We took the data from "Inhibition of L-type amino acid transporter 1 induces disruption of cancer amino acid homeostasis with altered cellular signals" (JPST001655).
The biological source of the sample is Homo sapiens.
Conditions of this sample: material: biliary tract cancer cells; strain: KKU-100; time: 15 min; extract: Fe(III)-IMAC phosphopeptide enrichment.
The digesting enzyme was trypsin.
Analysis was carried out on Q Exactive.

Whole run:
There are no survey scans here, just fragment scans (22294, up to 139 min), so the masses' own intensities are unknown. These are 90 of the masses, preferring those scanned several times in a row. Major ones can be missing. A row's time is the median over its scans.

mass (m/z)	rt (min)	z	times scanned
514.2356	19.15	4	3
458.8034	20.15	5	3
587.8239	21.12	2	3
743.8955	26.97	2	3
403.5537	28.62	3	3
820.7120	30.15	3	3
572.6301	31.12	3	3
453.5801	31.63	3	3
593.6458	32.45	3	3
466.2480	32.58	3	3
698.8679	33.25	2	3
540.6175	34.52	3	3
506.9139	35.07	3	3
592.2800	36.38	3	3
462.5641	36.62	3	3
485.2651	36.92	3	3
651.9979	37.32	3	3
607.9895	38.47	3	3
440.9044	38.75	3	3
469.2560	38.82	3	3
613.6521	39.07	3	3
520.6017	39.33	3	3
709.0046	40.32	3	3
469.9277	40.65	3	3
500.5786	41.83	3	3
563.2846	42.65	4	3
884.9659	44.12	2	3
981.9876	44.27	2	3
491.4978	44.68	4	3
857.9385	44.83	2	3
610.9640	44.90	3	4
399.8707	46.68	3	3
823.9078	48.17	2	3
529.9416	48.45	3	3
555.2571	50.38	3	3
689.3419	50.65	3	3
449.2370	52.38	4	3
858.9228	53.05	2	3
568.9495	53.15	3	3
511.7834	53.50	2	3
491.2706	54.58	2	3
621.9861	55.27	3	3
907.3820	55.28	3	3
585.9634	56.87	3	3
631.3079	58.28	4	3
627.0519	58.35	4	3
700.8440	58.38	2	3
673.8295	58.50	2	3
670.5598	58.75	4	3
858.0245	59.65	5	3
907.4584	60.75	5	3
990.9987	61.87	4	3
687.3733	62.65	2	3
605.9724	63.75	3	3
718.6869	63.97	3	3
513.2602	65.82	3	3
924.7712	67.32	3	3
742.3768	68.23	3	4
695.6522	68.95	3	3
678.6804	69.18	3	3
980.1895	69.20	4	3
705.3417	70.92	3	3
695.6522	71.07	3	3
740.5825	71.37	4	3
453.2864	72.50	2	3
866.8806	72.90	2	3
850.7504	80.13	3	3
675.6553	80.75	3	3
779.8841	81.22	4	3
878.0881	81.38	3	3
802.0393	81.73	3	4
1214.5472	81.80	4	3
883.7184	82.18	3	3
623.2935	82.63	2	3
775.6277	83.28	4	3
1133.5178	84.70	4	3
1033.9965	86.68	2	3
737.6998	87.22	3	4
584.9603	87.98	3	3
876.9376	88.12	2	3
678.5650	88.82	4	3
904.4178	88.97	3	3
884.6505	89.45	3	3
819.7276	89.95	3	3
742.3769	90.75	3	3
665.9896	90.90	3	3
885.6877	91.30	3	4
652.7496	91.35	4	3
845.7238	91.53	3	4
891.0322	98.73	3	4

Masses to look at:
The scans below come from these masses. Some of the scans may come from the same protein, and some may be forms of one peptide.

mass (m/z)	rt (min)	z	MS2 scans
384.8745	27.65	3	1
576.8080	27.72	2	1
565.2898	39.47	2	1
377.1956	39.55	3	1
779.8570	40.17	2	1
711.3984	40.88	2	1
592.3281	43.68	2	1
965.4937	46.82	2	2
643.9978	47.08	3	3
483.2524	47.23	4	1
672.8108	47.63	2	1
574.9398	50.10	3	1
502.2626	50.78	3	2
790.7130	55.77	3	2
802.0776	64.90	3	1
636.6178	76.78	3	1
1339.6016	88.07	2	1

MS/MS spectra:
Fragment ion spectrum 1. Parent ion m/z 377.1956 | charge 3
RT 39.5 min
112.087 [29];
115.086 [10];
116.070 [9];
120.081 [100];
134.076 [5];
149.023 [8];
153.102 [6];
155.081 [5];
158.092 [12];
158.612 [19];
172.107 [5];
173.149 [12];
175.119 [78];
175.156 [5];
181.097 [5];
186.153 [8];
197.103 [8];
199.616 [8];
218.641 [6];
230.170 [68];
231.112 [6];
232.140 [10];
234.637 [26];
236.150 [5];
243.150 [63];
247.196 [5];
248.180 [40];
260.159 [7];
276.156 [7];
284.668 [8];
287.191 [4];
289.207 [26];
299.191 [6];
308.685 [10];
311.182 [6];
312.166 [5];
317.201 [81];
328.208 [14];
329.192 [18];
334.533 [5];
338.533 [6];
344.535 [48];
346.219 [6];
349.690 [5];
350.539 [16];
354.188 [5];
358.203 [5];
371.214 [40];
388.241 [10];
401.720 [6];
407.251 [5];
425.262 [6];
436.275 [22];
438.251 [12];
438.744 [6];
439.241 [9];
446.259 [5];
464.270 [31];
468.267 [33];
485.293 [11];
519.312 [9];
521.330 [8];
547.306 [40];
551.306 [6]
Possible peptides:
1) [TMT6plex]-SFT[Phospho]PGRR (confidence 0.99)
Source protein: Pleckstrin homology domain-containing family G member 2 (PLEKHG2, Q9H7P9)
Marked peaks: F immonium 120.081, b1 317.201, y1 175.119, intact tag 230.170, y4 2+ 243.150, parent-H3PO4 3+ 344.535, y3-NH3 371.214, b3-H3PO4 547.306, y4-NH3 468.267, b2 464.270, R-NH3 immonium 112.087, y4-NH3 2+ 234.637, a1 289.207, a2 436.275, y1-NH3 158.092, y4 485.293, y3 388.241, y5-H3PO4 2+ 284.668, internal-PGR 311.182, internal-PG 155.081, y6-H3PO4 2+ 358.203, b2-H2O 446.259

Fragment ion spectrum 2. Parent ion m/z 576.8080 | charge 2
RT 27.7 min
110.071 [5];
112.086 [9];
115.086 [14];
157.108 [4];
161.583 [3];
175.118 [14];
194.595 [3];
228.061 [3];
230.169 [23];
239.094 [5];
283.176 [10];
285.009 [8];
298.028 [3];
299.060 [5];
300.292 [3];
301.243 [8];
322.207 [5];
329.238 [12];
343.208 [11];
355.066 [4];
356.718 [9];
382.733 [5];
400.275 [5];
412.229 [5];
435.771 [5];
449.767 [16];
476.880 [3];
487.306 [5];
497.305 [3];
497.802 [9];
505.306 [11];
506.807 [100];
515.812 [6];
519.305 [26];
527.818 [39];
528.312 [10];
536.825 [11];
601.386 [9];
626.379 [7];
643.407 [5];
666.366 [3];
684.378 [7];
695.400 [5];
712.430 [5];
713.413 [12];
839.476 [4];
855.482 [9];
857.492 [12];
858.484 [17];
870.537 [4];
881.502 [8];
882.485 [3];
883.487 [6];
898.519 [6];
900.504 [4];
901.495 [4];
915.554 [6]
Possible peptides:
1) [TMT6plex]-VASRS[Phospho]PAR (confidence 0.99)
Source protein: Isoform 2 of Synaptopodin (SYNPO, Q8N3V7-2) (or a close relative)
Marked peaks: parent-H3PO4 2+ 527.818, intact tag 230.169, y1 175.118, b1 329.238, y3 343.208, R-NH3 immonium 112.086, b5-H3PO4 2+ 356.718, a1 301.243, b4-NH3 626.379, b4 643.407, b5-H3PO4 712.430, b4 2+ 322.207, b2 400.275, y4-H3PO4 412.229, b3 487.306, y1-H2O 157.108

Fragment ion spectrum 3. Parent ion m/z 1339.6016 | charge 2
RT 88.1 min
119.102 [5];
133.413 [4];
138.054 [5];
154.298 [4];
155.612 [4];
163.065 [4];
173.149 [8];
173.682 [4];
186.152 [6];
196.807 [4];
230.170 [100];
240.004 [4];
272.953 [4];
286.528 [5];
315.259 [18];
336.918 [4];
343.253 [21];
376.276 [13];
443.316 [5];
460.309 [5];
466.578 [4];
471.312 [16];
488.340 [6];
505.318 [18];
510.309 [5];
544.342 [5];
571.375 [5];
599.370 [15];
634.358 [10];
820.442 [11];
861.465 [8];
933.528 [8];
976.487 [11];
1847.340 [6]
Possible peptides:
1) [TMT6plex]-IQQFDDGGS[Phospho]DEEDIWEEK[TMT6plex] (confidence 0.99)
Source protein: Serine/threonine-protein phosphatase 6 regulatory subunit 3 (PPP6R3, Q5H9R7)
Marked peaks: intact tag 230.170, b1 343.253, y2 505.318, a1 315.259, b2 471.312, b3 599.370, y1 376.276, y4 820.442, b6 976.487, y3 634.358, y5 933.528, b5 861.465, a3 571.375, a2 443.316

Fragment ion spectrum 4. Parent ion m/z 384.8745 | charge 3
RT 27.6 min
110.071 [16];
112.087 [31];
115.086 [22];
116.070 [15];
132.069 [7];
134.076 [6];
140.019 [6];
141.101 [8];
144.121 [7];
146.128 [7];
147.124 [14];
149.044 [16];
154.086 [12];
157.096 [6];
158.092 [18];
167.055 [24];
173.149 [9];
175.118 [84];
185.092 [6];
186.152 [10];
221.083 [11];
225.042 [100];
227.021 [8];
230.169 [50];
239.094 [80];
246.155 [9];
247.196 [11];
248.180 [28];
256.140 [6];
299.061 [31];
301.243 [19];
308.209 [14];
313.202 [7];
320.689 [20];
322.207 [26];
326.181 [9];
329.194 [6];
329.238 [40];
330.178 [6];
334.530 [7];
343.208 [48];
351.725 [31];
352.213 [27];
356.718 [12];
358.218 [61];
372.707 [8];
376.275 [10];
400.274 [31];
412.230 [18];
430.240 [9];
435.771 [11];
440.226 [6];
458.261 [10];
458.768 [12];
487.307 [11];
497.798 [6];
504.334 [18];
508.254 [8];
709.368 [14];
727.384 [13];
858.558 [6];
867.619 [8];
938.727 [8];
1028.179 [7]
Same neutral mass as scan 2, at another charge and at about the same time. The peaks in common include scan 2's b1, b2, b3, b4 2+, y1 and y3.
Possible peptides:
1) [TMT6plex]-VASRS[Phospho]PAR (confidence 0.95)
2) [TMT6plex]-VAS[Phospho]RSPAR (confidence 0.05)
The site of the modification is ambiguous.
Source protein: Isoform 2 of Synaptopodin (SYNPO, Q8N3V7-2) (or a close relative)
Marked peaks (best match): y1 175.118, intact tag 230.169, y3 343.208, b1 329.238, R-NH3 immonium 112.087, b2 400.274, parent-H3PO4 3+ 352.213, b4 2+ 322.207, a1 301.243, y4-H3PO4 412.230, y1-NH3 158.092, b5-H3PO4 2+ 356.718, b3 487.307, y3-NH3 326.181, y2 246.155, b4-H2O 2+ 313.202

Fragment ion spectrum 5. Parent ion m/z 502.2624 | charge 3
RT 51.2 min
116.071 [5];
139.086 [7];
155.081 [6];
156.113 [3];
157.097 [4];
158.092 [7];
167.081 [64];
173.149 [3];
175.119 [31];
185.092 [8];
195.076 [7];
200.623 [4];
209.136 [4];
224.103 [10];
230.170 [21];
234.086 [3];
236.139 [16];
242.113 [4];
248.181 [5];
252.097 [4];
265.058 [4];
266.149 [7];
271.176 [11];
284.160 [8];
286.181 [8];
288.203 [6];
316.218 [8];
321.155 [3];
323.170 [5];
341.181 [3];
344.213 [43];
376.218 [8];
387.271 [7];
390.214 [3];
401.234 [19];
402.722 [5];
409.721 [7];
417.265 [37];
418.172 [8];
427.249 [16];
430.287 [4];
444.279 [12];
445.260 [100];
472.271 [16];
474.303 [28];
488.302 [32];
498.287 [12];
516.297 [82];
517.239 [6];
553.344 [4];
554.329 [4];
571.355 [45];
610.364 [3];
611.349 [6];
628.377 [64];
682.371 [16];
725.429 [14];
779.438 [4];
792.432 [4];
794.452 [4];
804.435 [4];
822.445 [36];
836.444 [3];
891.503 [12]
Possible peptides:
1) [TMT6plex]-NTAPS[Phospho]PGPSVIR (confidence 0.99)
Source protein: Pleckstrin homology domain-containing family G member 2 (PLEKHG2, Q9H7P9)
Marked peaks: b2 445.260, b3 516.297, y6 628.377, internal-PS-H2O 167.081, y5 571.355, b1 344.213, a2 417.265, a3 488.302, y1 175.119, y4 474.303, intact tag 230.170, b5-H3PO4 682.371, b2-H2O 427.249, y7 725.429, b3-H2O 498.287, y9-H3PO4 891.503, y2-NH3 271.176, internal-GPS-H2O 224.103, a1 316.218, internal-PSV 284.160, internal-PS 185.092, y5 2+ 286.181, y1-NH3 158.092, y3 387.271, internal-PSV-H2O 266.149, internal-PG 155.081, y6-NH3 611.349, y2 288.203, internal-GPS 242.113, y8-H3PO4 794.452, y5-NH3 554.329, internal-PS-CO 157.097, y5-H2O 553.344, internal-PS[Phospho] 265.058, b7-H3PO4 836.444, y6-H2O 610.364, internal-GPSV 341.181

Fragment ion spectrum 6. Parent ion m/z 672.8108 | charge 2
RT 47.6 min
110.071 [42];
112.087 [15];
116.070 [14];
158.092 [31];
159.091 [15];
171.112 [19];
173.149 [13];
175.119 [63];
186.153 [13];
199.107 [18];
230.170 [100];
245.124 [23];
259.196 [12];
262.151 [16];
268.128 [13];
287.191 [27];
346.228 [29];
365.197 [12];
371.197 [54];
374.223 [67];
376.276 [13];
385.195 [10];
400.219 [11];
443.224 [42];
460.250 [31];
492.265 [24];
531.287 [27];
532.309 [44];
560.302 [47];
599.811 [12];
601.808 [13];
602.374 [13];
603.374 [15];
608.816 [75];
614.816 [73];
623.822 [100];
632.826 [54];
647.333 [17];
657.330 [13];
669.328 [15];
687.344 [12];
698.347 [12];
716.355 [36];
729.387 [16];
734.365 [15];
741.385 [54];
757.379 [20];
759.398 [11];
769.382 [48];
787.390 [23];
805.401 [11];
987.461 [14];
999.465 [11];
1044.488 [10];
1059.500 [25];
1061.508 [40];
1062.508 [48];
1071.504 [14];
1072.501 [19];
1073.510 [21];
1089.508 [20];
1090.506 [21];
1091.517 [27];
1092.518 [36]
Possible peptides:
1) [TMT6plex]-GSWSS[Phospho]APTSR (confidence 0.85)
2) [TMT6plex]-GSWSSAPT[Phospho]SR (confidence 0.10)
The site of the modification is ambiguous.
Source protein: Pleckstrin homology domain-containing family G member 2 (PLEKHG2, Q9H7P9)
Marked peaks (best match): parent-H3PO4 2+ 623.822, intact tag 230.170, b2 374.223, y1 175.119, b3 560.302, a3 532.309, y4-NH3 443.224, b5-H3PO4 716.355, y4 460.250, y1-NH3 158.092, a2 346.228, b1 287.191, y5 531.287, b6-H3PO4 787.390, y2-NH3 245.124, b4 647.333, y2 262.151, W immonium 159.091, R-NH3 immonium 112.087, y7-H3PO4 687.344, a1 259.196

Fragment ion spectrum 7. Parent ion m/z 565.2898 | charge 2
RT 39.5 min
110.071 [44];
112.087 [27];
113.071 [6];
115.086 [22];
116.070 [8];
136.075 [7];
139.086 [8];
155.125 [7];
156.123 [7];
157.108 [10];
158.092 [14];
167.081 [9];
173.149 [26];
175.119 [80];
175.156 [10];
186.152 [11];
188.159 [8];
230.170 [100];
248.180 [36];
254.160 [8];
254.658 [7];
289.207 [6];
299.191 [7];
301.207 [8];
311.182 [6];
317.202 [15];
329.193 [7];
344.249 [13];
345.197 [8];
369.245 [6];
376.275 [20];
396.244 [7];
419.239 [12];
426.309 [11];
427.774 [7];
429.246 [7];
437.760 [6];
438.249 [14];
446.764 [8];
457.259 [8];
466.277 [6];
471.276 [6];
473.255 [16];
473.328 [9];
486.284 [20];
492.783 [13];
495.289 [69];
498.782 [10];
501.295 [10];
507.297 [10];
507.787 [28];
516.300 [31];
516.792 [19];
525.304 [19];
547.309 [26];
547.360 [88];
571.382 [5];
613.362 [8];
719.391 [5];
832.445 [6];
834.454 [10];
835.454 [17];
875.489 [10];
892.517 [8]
Possible peptides:
1) [TMT6plex]-SFT[Phospho]PGRR (confidence 0.90)
Source protein: Pleckstrin homology domain-containing family G member 2 (PLEKHG2, Q9H7P9)
Marked peaks: intact tag 230.170, y1 175.119, parent-H3PO4 2+ 516.300, R-NH3 immonium 112.087, b3-H3PO4 547.309, b1 317.202, y1-NH3 158.092, y1-H2O 157.108, b6-H3PO4 2+ 429.246, a1 289.207

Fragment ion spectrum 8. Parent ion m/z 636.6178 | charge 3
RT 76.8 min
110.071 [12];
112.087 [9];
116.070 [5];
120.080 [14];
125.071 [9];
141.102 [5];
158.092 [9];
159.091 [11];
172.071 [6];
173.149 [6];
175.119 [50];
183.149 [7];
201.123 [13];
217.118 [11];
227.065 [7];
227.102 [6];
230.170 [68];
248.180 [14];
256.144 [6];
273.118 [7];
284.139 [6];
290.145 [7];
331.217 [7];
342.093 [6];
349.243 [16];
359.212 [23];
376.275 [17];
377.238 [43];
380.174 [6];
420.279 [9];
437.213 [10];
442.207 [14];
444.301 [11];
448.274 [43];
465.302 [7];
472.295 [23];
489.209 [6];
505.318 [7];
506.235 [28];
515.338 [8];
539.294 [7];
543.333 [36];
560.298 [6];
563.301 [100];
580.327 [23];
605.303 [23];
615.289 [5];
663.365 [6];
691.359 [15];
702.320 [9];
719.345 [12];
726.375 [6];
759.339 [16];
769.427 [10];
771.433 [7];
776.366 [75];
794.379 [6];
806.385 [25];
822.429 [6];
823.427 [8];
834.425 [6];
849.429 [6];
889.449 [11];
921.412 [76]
Possible peptides:
1) [TMT6plex]-FADQDDIGNVS[Phospho]FDR (confidence 0.99)
Source protein: Serine/threonine-protein phosphatase 6 regulatory subunit 3 (PPP6R3, Q5H9R7)
Marked peaks: b3 563.301, b6 921.412, y7-H3PO4 776.366, intact tag 230.170, y1 175.119, b2 448.274, b1 377.238, y4-H3PO4 506.235, b5 806.385, y5-H3PO4 605.303, a1 349.243, b4 691.359, F immonium 120.080, y6-H3PO4 719.345, y8-H3PO4 889.449, y3 437.213, R-NH3 immonium 112.087, y1-NH3 158.092, a2 420.279, y2 290.145, y2-NH3 273.118, internal-GN 172.071, a4 663.365

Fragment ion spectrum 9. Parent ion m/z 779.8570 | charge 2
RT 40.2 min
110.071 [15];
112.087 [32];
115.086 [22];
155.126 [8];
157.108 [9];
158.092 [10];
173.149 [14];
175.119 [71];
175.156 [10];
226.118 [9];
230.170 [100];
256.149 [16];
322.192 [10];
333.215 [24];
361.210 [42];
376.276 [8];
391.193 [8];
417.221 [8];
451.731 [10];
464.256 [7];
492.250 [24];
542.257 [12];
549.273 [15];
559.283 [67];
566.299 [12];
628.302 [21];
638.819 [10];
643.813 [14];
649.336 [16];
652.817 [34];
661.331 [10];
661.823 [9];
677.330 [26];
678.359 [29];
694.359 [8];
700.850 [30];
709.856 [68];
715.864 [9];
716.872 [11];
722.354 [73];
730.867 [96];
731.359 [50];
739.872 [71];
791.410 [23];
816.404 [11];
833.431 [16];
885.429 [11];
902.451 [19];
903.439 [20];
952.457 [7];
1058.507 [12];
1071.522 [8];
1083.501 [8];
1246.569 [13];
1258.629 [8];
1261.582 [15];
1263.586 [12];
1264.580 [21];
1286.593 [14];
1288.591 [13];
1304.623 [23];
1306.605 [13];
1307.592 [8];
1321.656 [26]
Possible peptides:
1) [TMT6plex]-MMGQRS[Phospho]PASER (confidence 0.99)
Source protein: Isoform 2 of Synaptopodin (SYNPO, Q8N3V7-2) (or a close relative)
Marked peaks: intact tag 230.170, parent-H3PO4 2+ 730.867, y1 175.119, y5 559.283, b1 361.210, R-NH3 immonium 112.087, b4 677.330, a1 333.215, b2 492.250, y6-H3PO4 628.302, b6-H3PO4 902.451, b5 833.431, a4 649.336, b3 549.273, b10-H3PO4 2+ 643.813, y5-NH3 542.257, b5-NH3 816.404, y1-NH3 158.092, b6-H3PO4 2+ 451.731, y1-H2O 157.108, y3 391.193, b5 2+ 417.221, a2 464.256

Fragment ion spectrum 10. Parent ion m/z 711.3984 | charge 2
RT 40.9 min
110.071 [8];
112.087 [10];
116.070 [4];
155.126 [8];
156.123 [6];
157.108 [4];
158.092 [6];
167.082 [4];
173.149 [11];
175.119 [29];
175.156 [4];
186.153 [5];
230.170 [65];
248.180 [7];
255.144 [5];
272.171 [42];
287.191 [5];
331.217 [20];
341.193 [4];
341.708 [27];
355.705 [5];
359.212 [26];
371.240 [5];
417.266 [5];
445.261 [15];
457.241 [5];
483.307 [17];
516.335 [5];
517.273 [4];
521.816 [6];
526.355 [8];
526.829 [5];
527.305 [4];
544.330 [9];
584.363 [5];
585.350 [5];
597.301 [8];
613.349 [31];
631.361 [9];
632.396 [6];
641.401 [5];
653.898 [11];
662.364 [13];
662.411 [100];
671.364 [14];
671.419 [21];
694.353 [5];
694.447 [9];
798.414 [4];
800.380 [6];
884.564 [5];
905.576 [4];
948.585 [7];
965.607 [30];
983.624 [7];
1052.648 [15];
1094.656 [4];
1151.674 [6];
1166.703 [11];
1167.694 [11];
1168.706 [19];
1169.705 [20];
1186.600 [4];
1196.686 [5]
Possible peptides:
1) [TMT6plex]-EPAK[TMT6plex]VS[Phospho]PR (confidence 0.99)
Source protein: Isoform 2 of Synaptopodin (SYNPO, Q8N3V7-2) (or a close relative)
Marked peaks: parent-H3PO4 2+ 662.411, intact tag 230.170, y2 272.171, b5-H2O 965.607, y1 175.119, b1 359.212, a1 331.217, b5-H2O 2+ 483.307, b6-H3PO4 1052.648, R-NH3 immonium 112.087, internal-PAK[TMT6plex] 526.355, b5 983.624, y1-NH3 158.092, b4 884.564, y2-NH3 255.144, b6-H3PO4 2+ 526.829, y1-H2O 157.108, b3 527.305, y3-H3PO4 341.193

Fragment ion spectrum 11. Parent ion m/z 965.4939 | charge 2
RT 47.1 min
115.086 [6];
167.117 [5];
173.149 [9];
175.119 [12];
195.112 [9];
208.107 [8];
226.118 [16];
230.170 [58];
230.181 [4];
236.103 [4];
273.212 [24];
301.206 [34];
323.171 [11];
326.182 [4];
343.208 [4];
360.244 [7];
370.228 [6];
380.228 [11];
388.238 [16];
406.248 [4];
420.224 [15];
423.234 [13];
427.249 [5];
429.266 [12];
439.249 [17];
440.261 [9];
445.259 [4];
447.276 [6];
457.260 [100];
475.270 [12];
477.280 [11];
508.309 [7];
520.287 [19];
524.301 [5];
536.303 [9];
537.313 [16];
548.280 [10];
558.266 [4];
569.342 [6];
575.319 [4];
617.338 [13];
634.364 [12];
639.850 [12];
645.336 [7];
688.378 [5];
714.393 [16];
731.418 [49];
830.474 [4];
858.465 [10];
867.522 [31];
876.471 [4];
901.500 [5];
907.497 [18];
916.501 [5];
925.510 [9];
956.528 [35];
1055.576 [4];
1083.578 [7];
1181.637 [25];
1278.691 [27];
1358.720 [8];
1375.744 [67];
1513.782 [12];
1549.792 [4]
Possible peptides:
1) [TMT6plex]-ASS[Phospho]PPPQPQPPPPPAR (confidence 0.99)
Source protein: Pleckstrin homology domain-containing family G member 2 (PLEKHG2, Q9H7P9)
Marked peaks: b3-H3PO4 457.260, y13 1375.744, intact tag 230.170, y7 731.418, y9 956.528, b1 301.206, y12 1278.691, y11 1181.637, a1 273.212, y5-NH3 520.287, internal-PQ 226.118, b2 388.238, y5 537.313, y7-NH3 714.393, internal-PPPQ 420.224, y4-NH3 423.234, y6-NH3 617.338, y12 2+ 639.850, y6 634.364, y1 175.119, internal-PPQ 323.171, internal-PPQPQ 548.280, y4 440.261, internal-PP 195.112, y13-NH3 1358.720, internal-PPPQPQ 645.336, a2 360.244, b2-H2O 370.228, y13 2+ 688.378, parent-H3PO4 2+ 916.501, internal-PP-CO 167.117, y3-NH3 326.182, y3 343.208, b7-H3PO4 876.471

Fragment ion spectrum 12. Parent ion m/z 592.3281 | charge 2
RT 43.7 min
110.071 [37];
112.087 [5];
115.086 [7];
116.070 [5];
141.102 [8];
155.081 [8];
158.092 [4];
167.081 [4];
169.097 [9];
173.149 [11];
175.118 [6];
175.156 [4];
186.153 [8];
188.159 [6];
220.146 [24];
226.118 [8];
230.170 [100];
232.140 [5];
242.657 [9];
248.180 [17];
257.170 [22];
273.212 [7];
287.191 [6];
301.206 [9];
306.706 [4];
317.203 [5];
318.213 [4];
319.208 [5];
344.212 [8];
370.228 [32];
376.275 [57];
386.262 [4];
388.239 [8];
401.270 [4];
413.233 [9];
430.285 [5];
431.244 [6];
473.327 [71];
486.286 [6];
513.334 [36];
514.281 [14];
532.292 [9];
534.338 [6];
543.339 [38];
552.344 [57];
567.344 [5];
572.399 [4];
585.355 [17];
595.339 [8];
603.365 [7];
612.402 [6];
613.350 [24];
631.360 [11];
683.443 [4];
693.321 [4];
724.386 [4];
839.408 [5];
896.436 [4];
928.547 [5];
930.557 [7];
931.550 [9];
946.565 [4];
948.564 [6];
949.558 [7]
Possible peptides:
1) [TMT6plex]-GGST[Phospho]VPK[TMT6plex] (confidence 0.80)
2) [TMT6plex]-GGS[Phospho]TVPK[TMT6plex] (confidence 0.20)
The site of the modification is ambiguous.
Source protein: Zinc transporter SLC39A7 (SLC39A7, Q92504)
Marked peaks (best match): intact tag 230.170, y2 473.327, y1 376.275, parent-H3PO4 2+ 543.339, b5-H3PO4 613.350, b4-H3PO4 514.281, b3-H2O 413.233, b2 344.212, b3 431.244, b1 287.191, b5-H2O 693.321, y3 572.399

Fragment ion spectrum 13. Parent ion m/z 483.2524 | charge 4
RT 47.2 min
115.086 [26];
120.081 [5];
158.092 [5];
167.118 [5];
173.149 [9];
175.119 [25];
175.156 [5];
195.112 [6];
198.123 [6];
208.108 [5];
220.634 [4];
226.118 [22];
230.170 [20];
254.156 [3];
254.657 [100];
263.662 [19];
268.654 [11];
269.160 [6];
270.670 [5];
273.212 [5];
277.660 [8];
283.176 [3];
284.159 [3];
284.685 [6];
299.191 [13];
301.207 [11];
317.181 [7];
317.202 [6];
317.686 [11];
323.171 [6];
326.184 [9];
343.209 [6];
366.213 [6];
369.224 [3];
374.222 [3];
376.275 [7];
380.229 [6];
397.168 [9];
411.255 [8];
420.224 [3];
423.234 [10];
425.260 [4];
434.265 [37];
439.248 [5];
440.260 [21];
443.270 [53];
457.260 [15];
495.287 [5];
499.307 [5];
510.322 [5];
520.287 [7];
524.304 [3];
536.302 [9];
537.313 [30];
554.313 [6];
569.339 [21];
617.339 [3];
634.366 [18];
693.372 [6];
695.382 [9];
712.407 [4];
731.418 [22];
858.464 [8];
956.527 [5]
Same neutral mass as scan 11, at another charge and at about the same time. The peaks in common include scan 11's b1, y1, y3, y4, y5, y6, y7 and y9.
Possible peptides:
1) [TMT6plex]-ASS[Phospho]PPPQPQPPPPPAR (confidence 0.70)
2) [TMT6plex]-AS[Phospho]SPPPQPQPPPPPAR (confidence 0.25)
The site of the modification is ambiguous.
Source protein: Pleckstrin homology domain-containing family G member 2 (PLEKHG2, Q9H7P9)
Marked peaks (best match): y5 537.313, y1 175.119, y7 731.418, y4 440.260, intact tag 230.170, y6 634.366, b3-H3PO4 457.260, b1 301.207, y6 2+ 317.686, y4-NH3 423.234, y3-NH3 326.184, y5-NH3 520.287, y3 343.209, internal-PPQ 323.171, y5 2+ 269.160, b4-H3PO4 554.313, y7 2+ 366.213, a1 273.212, y1-NH3 158.092, y9 956.527, y4 2+ 220.634, internal-PPPQ 420.224, y6-NH3 617.339

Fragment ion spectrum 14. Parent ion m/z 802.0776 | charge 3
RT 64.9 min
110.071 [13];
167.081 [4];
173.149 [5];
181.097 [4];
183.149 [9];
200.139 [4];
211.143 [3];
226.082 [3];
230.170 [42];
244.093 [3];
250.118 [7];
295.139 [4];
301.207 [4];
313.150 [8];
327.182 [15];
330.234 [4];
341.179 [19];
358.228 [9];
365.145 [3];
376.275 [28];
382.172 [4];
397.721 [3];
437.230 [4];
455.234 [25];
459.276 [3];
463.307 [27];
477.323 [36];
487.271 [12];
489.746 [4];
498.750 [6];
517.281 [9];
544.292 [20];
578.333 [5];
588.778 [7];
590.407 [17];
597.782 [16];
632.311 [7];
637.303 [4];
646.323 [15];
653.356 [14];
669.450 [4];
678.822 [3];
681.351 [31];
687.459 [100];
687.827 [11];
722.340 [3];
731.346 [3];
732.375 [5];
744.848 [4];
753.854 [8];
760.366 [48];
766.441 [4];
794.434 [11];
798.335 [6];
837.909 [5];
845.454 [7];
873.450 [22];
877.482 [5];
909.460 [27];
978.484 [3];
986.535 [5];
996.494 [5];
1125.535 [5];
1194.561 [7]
Possible peptides:
1) [TMT6plex]-QEGHLDSES[Phospho]PTNIPLTK[TMT6plex] (confidence 0.98)
Source protein: Pleckstrin homology domain-containing family G member 2 (PLEKHG2, Q9H7P9)
Marked peaks: y4 687.459, intact tag 230.170, y2 477.323, b4 681.351, y1 376.275, b6 909.460, b6 2+ 455.234, b3 544.292, b4 2+ 341.179, y3 590.407, b9-H3PO4 2+ 597.782, a4 653.356, H immonium 110.071, b2 487.271, b5 794.434, b1 358.228, internal-IP-CO 183.149, b12-H3PO4 2+ 753.854, internal-PTN 313.150, b9-H3PO4 1194.561, b7 2+ 498.750, b7 996.494, b8 1125.535, internal-PTN-H2O 295.139, y4-H2O 669.450, b7-H2O 2+ 489.746, a5 766.441, a1 330.234, b7-H2O 978.484, b5 2+ 397.721, a2 459.276, internal-IP 211.143

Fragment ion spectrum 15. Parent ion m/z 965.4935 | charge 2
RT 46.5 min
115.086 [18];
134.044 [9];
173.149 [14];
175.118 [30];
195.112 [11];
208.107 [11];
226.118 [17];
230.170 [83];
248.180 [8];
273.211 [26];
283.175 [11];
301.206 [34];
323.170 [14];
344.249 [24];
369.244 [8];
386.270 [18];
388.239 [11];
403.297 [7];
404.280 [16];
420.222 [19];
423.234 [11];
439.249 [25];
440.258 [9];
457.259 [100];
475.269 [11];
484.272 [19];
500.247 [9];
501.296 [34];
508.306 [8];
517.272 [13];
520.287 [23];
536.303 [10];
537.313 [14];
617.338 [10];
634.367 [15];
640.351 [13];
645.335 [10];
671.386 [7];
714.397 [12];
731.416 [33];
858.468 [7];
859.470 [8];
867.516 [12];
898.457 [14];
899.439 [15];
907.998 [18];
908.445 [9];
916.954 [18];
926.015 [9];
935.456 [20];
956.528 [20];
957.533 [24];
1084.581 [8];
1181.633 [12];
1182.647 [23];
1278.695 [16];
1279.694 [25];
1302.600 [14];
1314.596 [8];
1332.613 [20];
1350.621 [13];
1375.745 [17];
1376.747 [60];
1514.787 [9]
Same precursor as scan 11. The peaks in common include that scan's y4, y5, y6, y7, y9, y11, y12 and y13.
Possible peptides:
1) [TMT6plex]-ASS[Phospho]PPPQPQPPPPPAR (confidence 0.99)
Source protein: Pleckstrin homology domain-containing family G member 2 (PLEKHG2, Q9H7P9)
Marked peaks: b3-H3PO4 457.259, intact tag 230.170, b1 301.206, y7 731.416, y1 175.118, a1 273.211, y12 iso1 1279.694, y9 iso1 957.533, y5-NH3 520.287, y9 956.528, internal-PPPQ 420.222, y13 1375.745, y12 1278.695, y6 634.367, y5 537.313, internal-PPQ 323.170, internal-PPPQP 517.272, y11 1181.633, y7-NH3 714.397, b2 388.239, y4-NH3 423.234, internal-PPPQPQ 645.335, y6-NH3 617.338, y4 440.258, y8 859.470, y10 1084.581

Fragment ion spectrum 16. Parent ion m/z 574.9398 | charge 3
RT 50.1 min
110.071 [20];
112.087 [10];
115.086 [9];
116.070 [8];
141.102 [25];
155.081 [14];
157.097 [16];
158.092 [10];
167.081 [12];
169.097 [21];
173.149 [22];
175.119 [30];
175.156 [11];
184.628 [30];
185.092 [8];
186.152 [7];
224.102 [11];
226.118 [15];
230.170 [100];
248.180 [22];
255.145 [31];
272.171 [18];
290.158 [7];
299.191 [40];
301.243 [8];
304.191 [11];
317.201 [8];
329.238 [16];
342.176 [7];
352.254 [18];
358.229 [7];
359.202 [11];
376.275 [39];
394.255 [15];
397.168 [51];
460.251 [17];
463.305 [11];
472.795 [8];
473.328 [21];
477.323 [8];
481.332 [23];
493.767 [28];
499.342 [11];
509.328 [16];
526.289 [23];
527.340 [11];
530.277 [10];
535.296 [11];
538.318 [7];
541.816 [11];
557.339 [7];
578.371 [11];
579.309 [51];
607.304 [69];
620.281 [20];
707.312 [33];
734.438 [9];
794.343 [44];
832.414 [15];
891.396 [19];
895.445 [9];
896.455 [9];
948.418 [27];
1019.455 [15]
Possible peptides:
1) [TMT6plex]-S[Phospho]PLPAGPSSC[Carbamidomethyl]TSPR (confidence 0.99)
Source protein: Isoform 2 of Synaptopodin (SYNPO, Q8N3V7-2)
Marked peaks: intact tag 230.170, b3 607.304, b1 397.168, a3 579.309, y7 794.343, y6 707.312, y2-NH3 255.145, y1 175.119, y9 948.418, y5 620.281, y8 891.396, y2 272.171, y4 460.251, b3-H3PO4 509.328, internal-PAG 226.118, y10 1019.455, b6 832.414, y3 359.202, y1-NH3 158.092, R-NH3 immonium 112.087, b6-H3PO4 734.438, y3-NH3 342.176

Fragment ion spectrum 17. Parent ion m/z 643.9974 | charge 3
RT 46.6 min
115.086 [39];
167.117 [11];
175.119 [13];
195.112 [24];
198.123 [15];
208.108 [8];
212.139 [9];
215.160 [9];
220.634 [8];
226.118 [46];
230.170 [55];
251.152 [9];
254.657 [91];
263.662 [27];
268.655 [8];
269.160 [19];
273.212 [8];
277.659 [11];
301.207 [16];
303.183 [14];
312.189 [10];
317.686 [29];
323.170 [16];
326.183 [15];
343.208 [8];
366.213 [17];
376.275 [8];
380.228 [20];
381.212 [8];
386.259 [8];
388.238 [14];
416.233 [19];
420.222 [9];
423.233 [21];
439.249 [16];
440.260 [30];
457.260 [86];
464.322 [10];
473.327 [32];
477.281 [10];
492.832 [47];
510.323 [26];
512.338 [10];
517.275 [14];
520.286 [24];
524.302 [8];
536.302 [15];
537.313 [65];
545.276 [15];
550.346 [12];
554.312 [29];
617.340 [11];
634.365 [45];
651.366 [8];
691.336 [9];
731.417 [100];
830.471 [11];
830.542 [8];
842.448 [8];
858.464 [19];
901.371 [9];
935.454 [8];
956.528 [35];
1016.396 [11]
Same neutral mass as scan 15, in a different charge state and at about the same time. Shared peaks include scan 15's b1, b2, y1, y4, y5, y6, y7 and y9.
Possible peptides:
1) [TMT6plex]-ASS[Phospho]PPPQPQPPPPPAR (confidence 0.98)
Source protein: Pleckstrin homology domain-containing family G member 2 (PLEKHG2, Q9H7P9)
Marked peaks: y7 731.417, b3-H3PO4 457.260, y5 537.313, intact tag 230.170, internal-PQ 226.118, y6 634.365, y9 956.528, y4 440.260, b4-H3PO4 554.312, y6 2+ 317.686, internal-PP 195.112, y5-NH3 520.286, y4-NH3 423.233, y5 2+ 269.160, y7 2+ 366.213, internal-PPQ 323.170, b1 301.207, y3-NH3 326.183, internal-PQ-CO 198.123, internal-PPPQP 517.275, b2 388.238, y1 175.119, y6-NH3 617.340, internal-PP-CO 167.117, internal-PPPQ 420.222, a1 273.212, y8-NH3 842.448, y3 343.208, y4 2+ 220.634, b5-H3PO4 651.366

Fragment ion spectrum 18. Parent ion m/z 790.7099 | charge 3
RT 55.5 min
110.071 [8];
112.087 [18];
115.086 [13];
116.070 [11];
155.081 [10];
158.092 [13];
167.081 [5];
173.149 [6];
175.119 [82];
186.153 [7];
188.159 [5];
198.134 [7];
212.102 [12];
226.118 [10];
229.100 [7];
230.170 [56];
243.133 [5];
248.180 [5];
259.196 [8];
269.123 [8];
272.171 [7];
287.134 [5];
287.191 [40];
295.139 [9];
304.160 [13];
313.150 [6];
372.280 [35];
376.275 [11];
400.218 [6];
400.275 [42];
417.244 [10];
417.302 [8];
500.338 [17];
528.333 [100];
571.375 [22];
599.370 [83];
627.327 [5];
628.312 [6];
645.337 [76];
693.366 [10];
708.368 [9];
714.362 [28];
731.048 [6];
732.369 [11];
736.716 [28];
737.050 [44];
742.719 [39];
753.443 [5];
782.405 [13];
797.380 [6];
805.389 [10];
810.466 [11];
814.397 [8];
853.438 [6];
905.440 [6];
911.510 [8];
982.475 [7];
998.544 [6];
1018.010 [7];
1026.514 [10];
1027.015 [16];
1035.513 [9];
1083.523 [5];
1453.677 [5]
Possible peptides:
1) [TMT6plex]-GIQAPGGTSQM[Oxidation]ERS[Phospho]PMLER (confidence 0.99)
Source protein: Isoform 2 of Synaptopodin (SYNPO, Q8N3V7-2) (or a close relative)
Marked peaks: b3 528.333, b4 599.370, y1 175.119, y5 645.337, intact tag 230.170, b2 400.275, b1 287.191, a2 372.280, y6-H3PO4 714.362, a4 571.375, R-NH3 immonium 112.087, a3 500.338, y1-NH3 158.092, y2 304.160, internal-PGG 212.102, b7 810.466, internal-PG 155.081, internal-APG 226.118, y3 417.244, b8 911.510, b14-H3PO4 2+ 814.397, a1 259.196, internal-PM 229.100, b9 998.544, internal-PGGT 313.150, y3-NH3 400.218, y5-NH3 628.312, b6 753.443, internal-LE 243.133, y5-H2O 627.327, y2-NH3 287.134

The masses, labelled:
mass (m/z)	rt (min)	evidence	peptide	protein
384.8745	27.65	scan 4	[TMT6plex]-VASRS[Phospho]PAR (site uncertain)	SYNPO (or a close relative)
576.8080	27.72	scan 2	[TMT6plex]-VASRS[Phospho]PAR	SYNPO (or a close relative)
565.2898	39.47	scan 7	[TMT6plex]-SFT[Phospho]PGRR	PLEKHG2
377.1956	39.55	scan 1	[TMT6plex]-SFT[Phospho]PGRR	PLEKHG2
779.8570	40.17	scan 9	[TMT6plex]-MMGQRS[Phospho]PASER	SYNPO (or a close relative)
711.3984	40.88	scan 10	[TMT6plex]-EPAK[TMT6plex]VS[Phospho]PR	SYNPO (or a close relative)
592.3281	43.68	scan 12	[TMT6plex]-GGST[Phospho]VPK[TMT6plex] (site uncertain)	SLC39A7
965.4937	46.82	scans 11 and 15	[TMT6plex]-ASS[Phospho]PPPQPQPPPPPAR	PLEKHG2
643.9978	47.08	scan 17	[TMT6plex]-ASS[Phospho]PPPQPQPPPPPAR	PLEKHG2
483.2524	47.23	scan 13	[TMT6plex]-ASS[Phospho]PPPQPQPPPPPAR (site uncertain)	PLEKHG2
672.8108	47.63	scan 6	[TMT6plex]-GSWSS[Phospho]APTSR (site uncertain)	PLEKHG2
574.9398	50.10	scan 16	[TMT6plex]-S[Phospho]PLPAGPSSC[Carbamidomethyl]TSPR	SYNPO
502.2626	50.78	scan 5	[TMT6plex]-NTAPS[Phospho]PGPSVIR	PLEKHG2
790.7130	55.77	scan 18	[TMT6plex]-GIQAPGGTSQM[Oxidation]ERS[Phospho]PMLER	SYNPO (or a close relative)
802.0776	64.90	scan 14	[TMT6plex]-QEGHLDSES[Phospho]PTNIPLTK[TMT6plex]	PLEKHG2
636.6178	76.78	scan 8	[TMT6plex]-FADQDDIGNVS[Phospho]FDR	PPP6R3
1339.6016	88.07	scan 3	[TMT6plex]-IQQFDDGGS[Phospho]DEEDIWEEK[TMT6plex]	PPP6R3

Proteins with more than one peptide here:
- Scans 1, 5, 6, 7, 11, 13, 14, 15 and 17: 5 peptides of Pleckstrin homology domain-containing family G member 2 (PLEKHG2, Q9H7P9). These scans cover residues 458-476, 1041-1057 and 1306-1331 of its 1386 residues.
- Scans 2, 4, 9, 10, 16 and 18: 5 peptides of Isoform 2 of Synaptopodin (SYNPO, Q8N3V7-2). These scans cover residues 244-262, 299-309, 531-538, 579-586 and 826-839 of its 903 residues. 4 of the peptides could also come from a close relative.
- Scans 3 and 8: 2 peptides of Serine/threonine-protein phosphatase 6 regulatory subunit 3 (PPP6R3, Q5H9R7). These scans cover residues 569-582 and 609-626 of its 873 residues.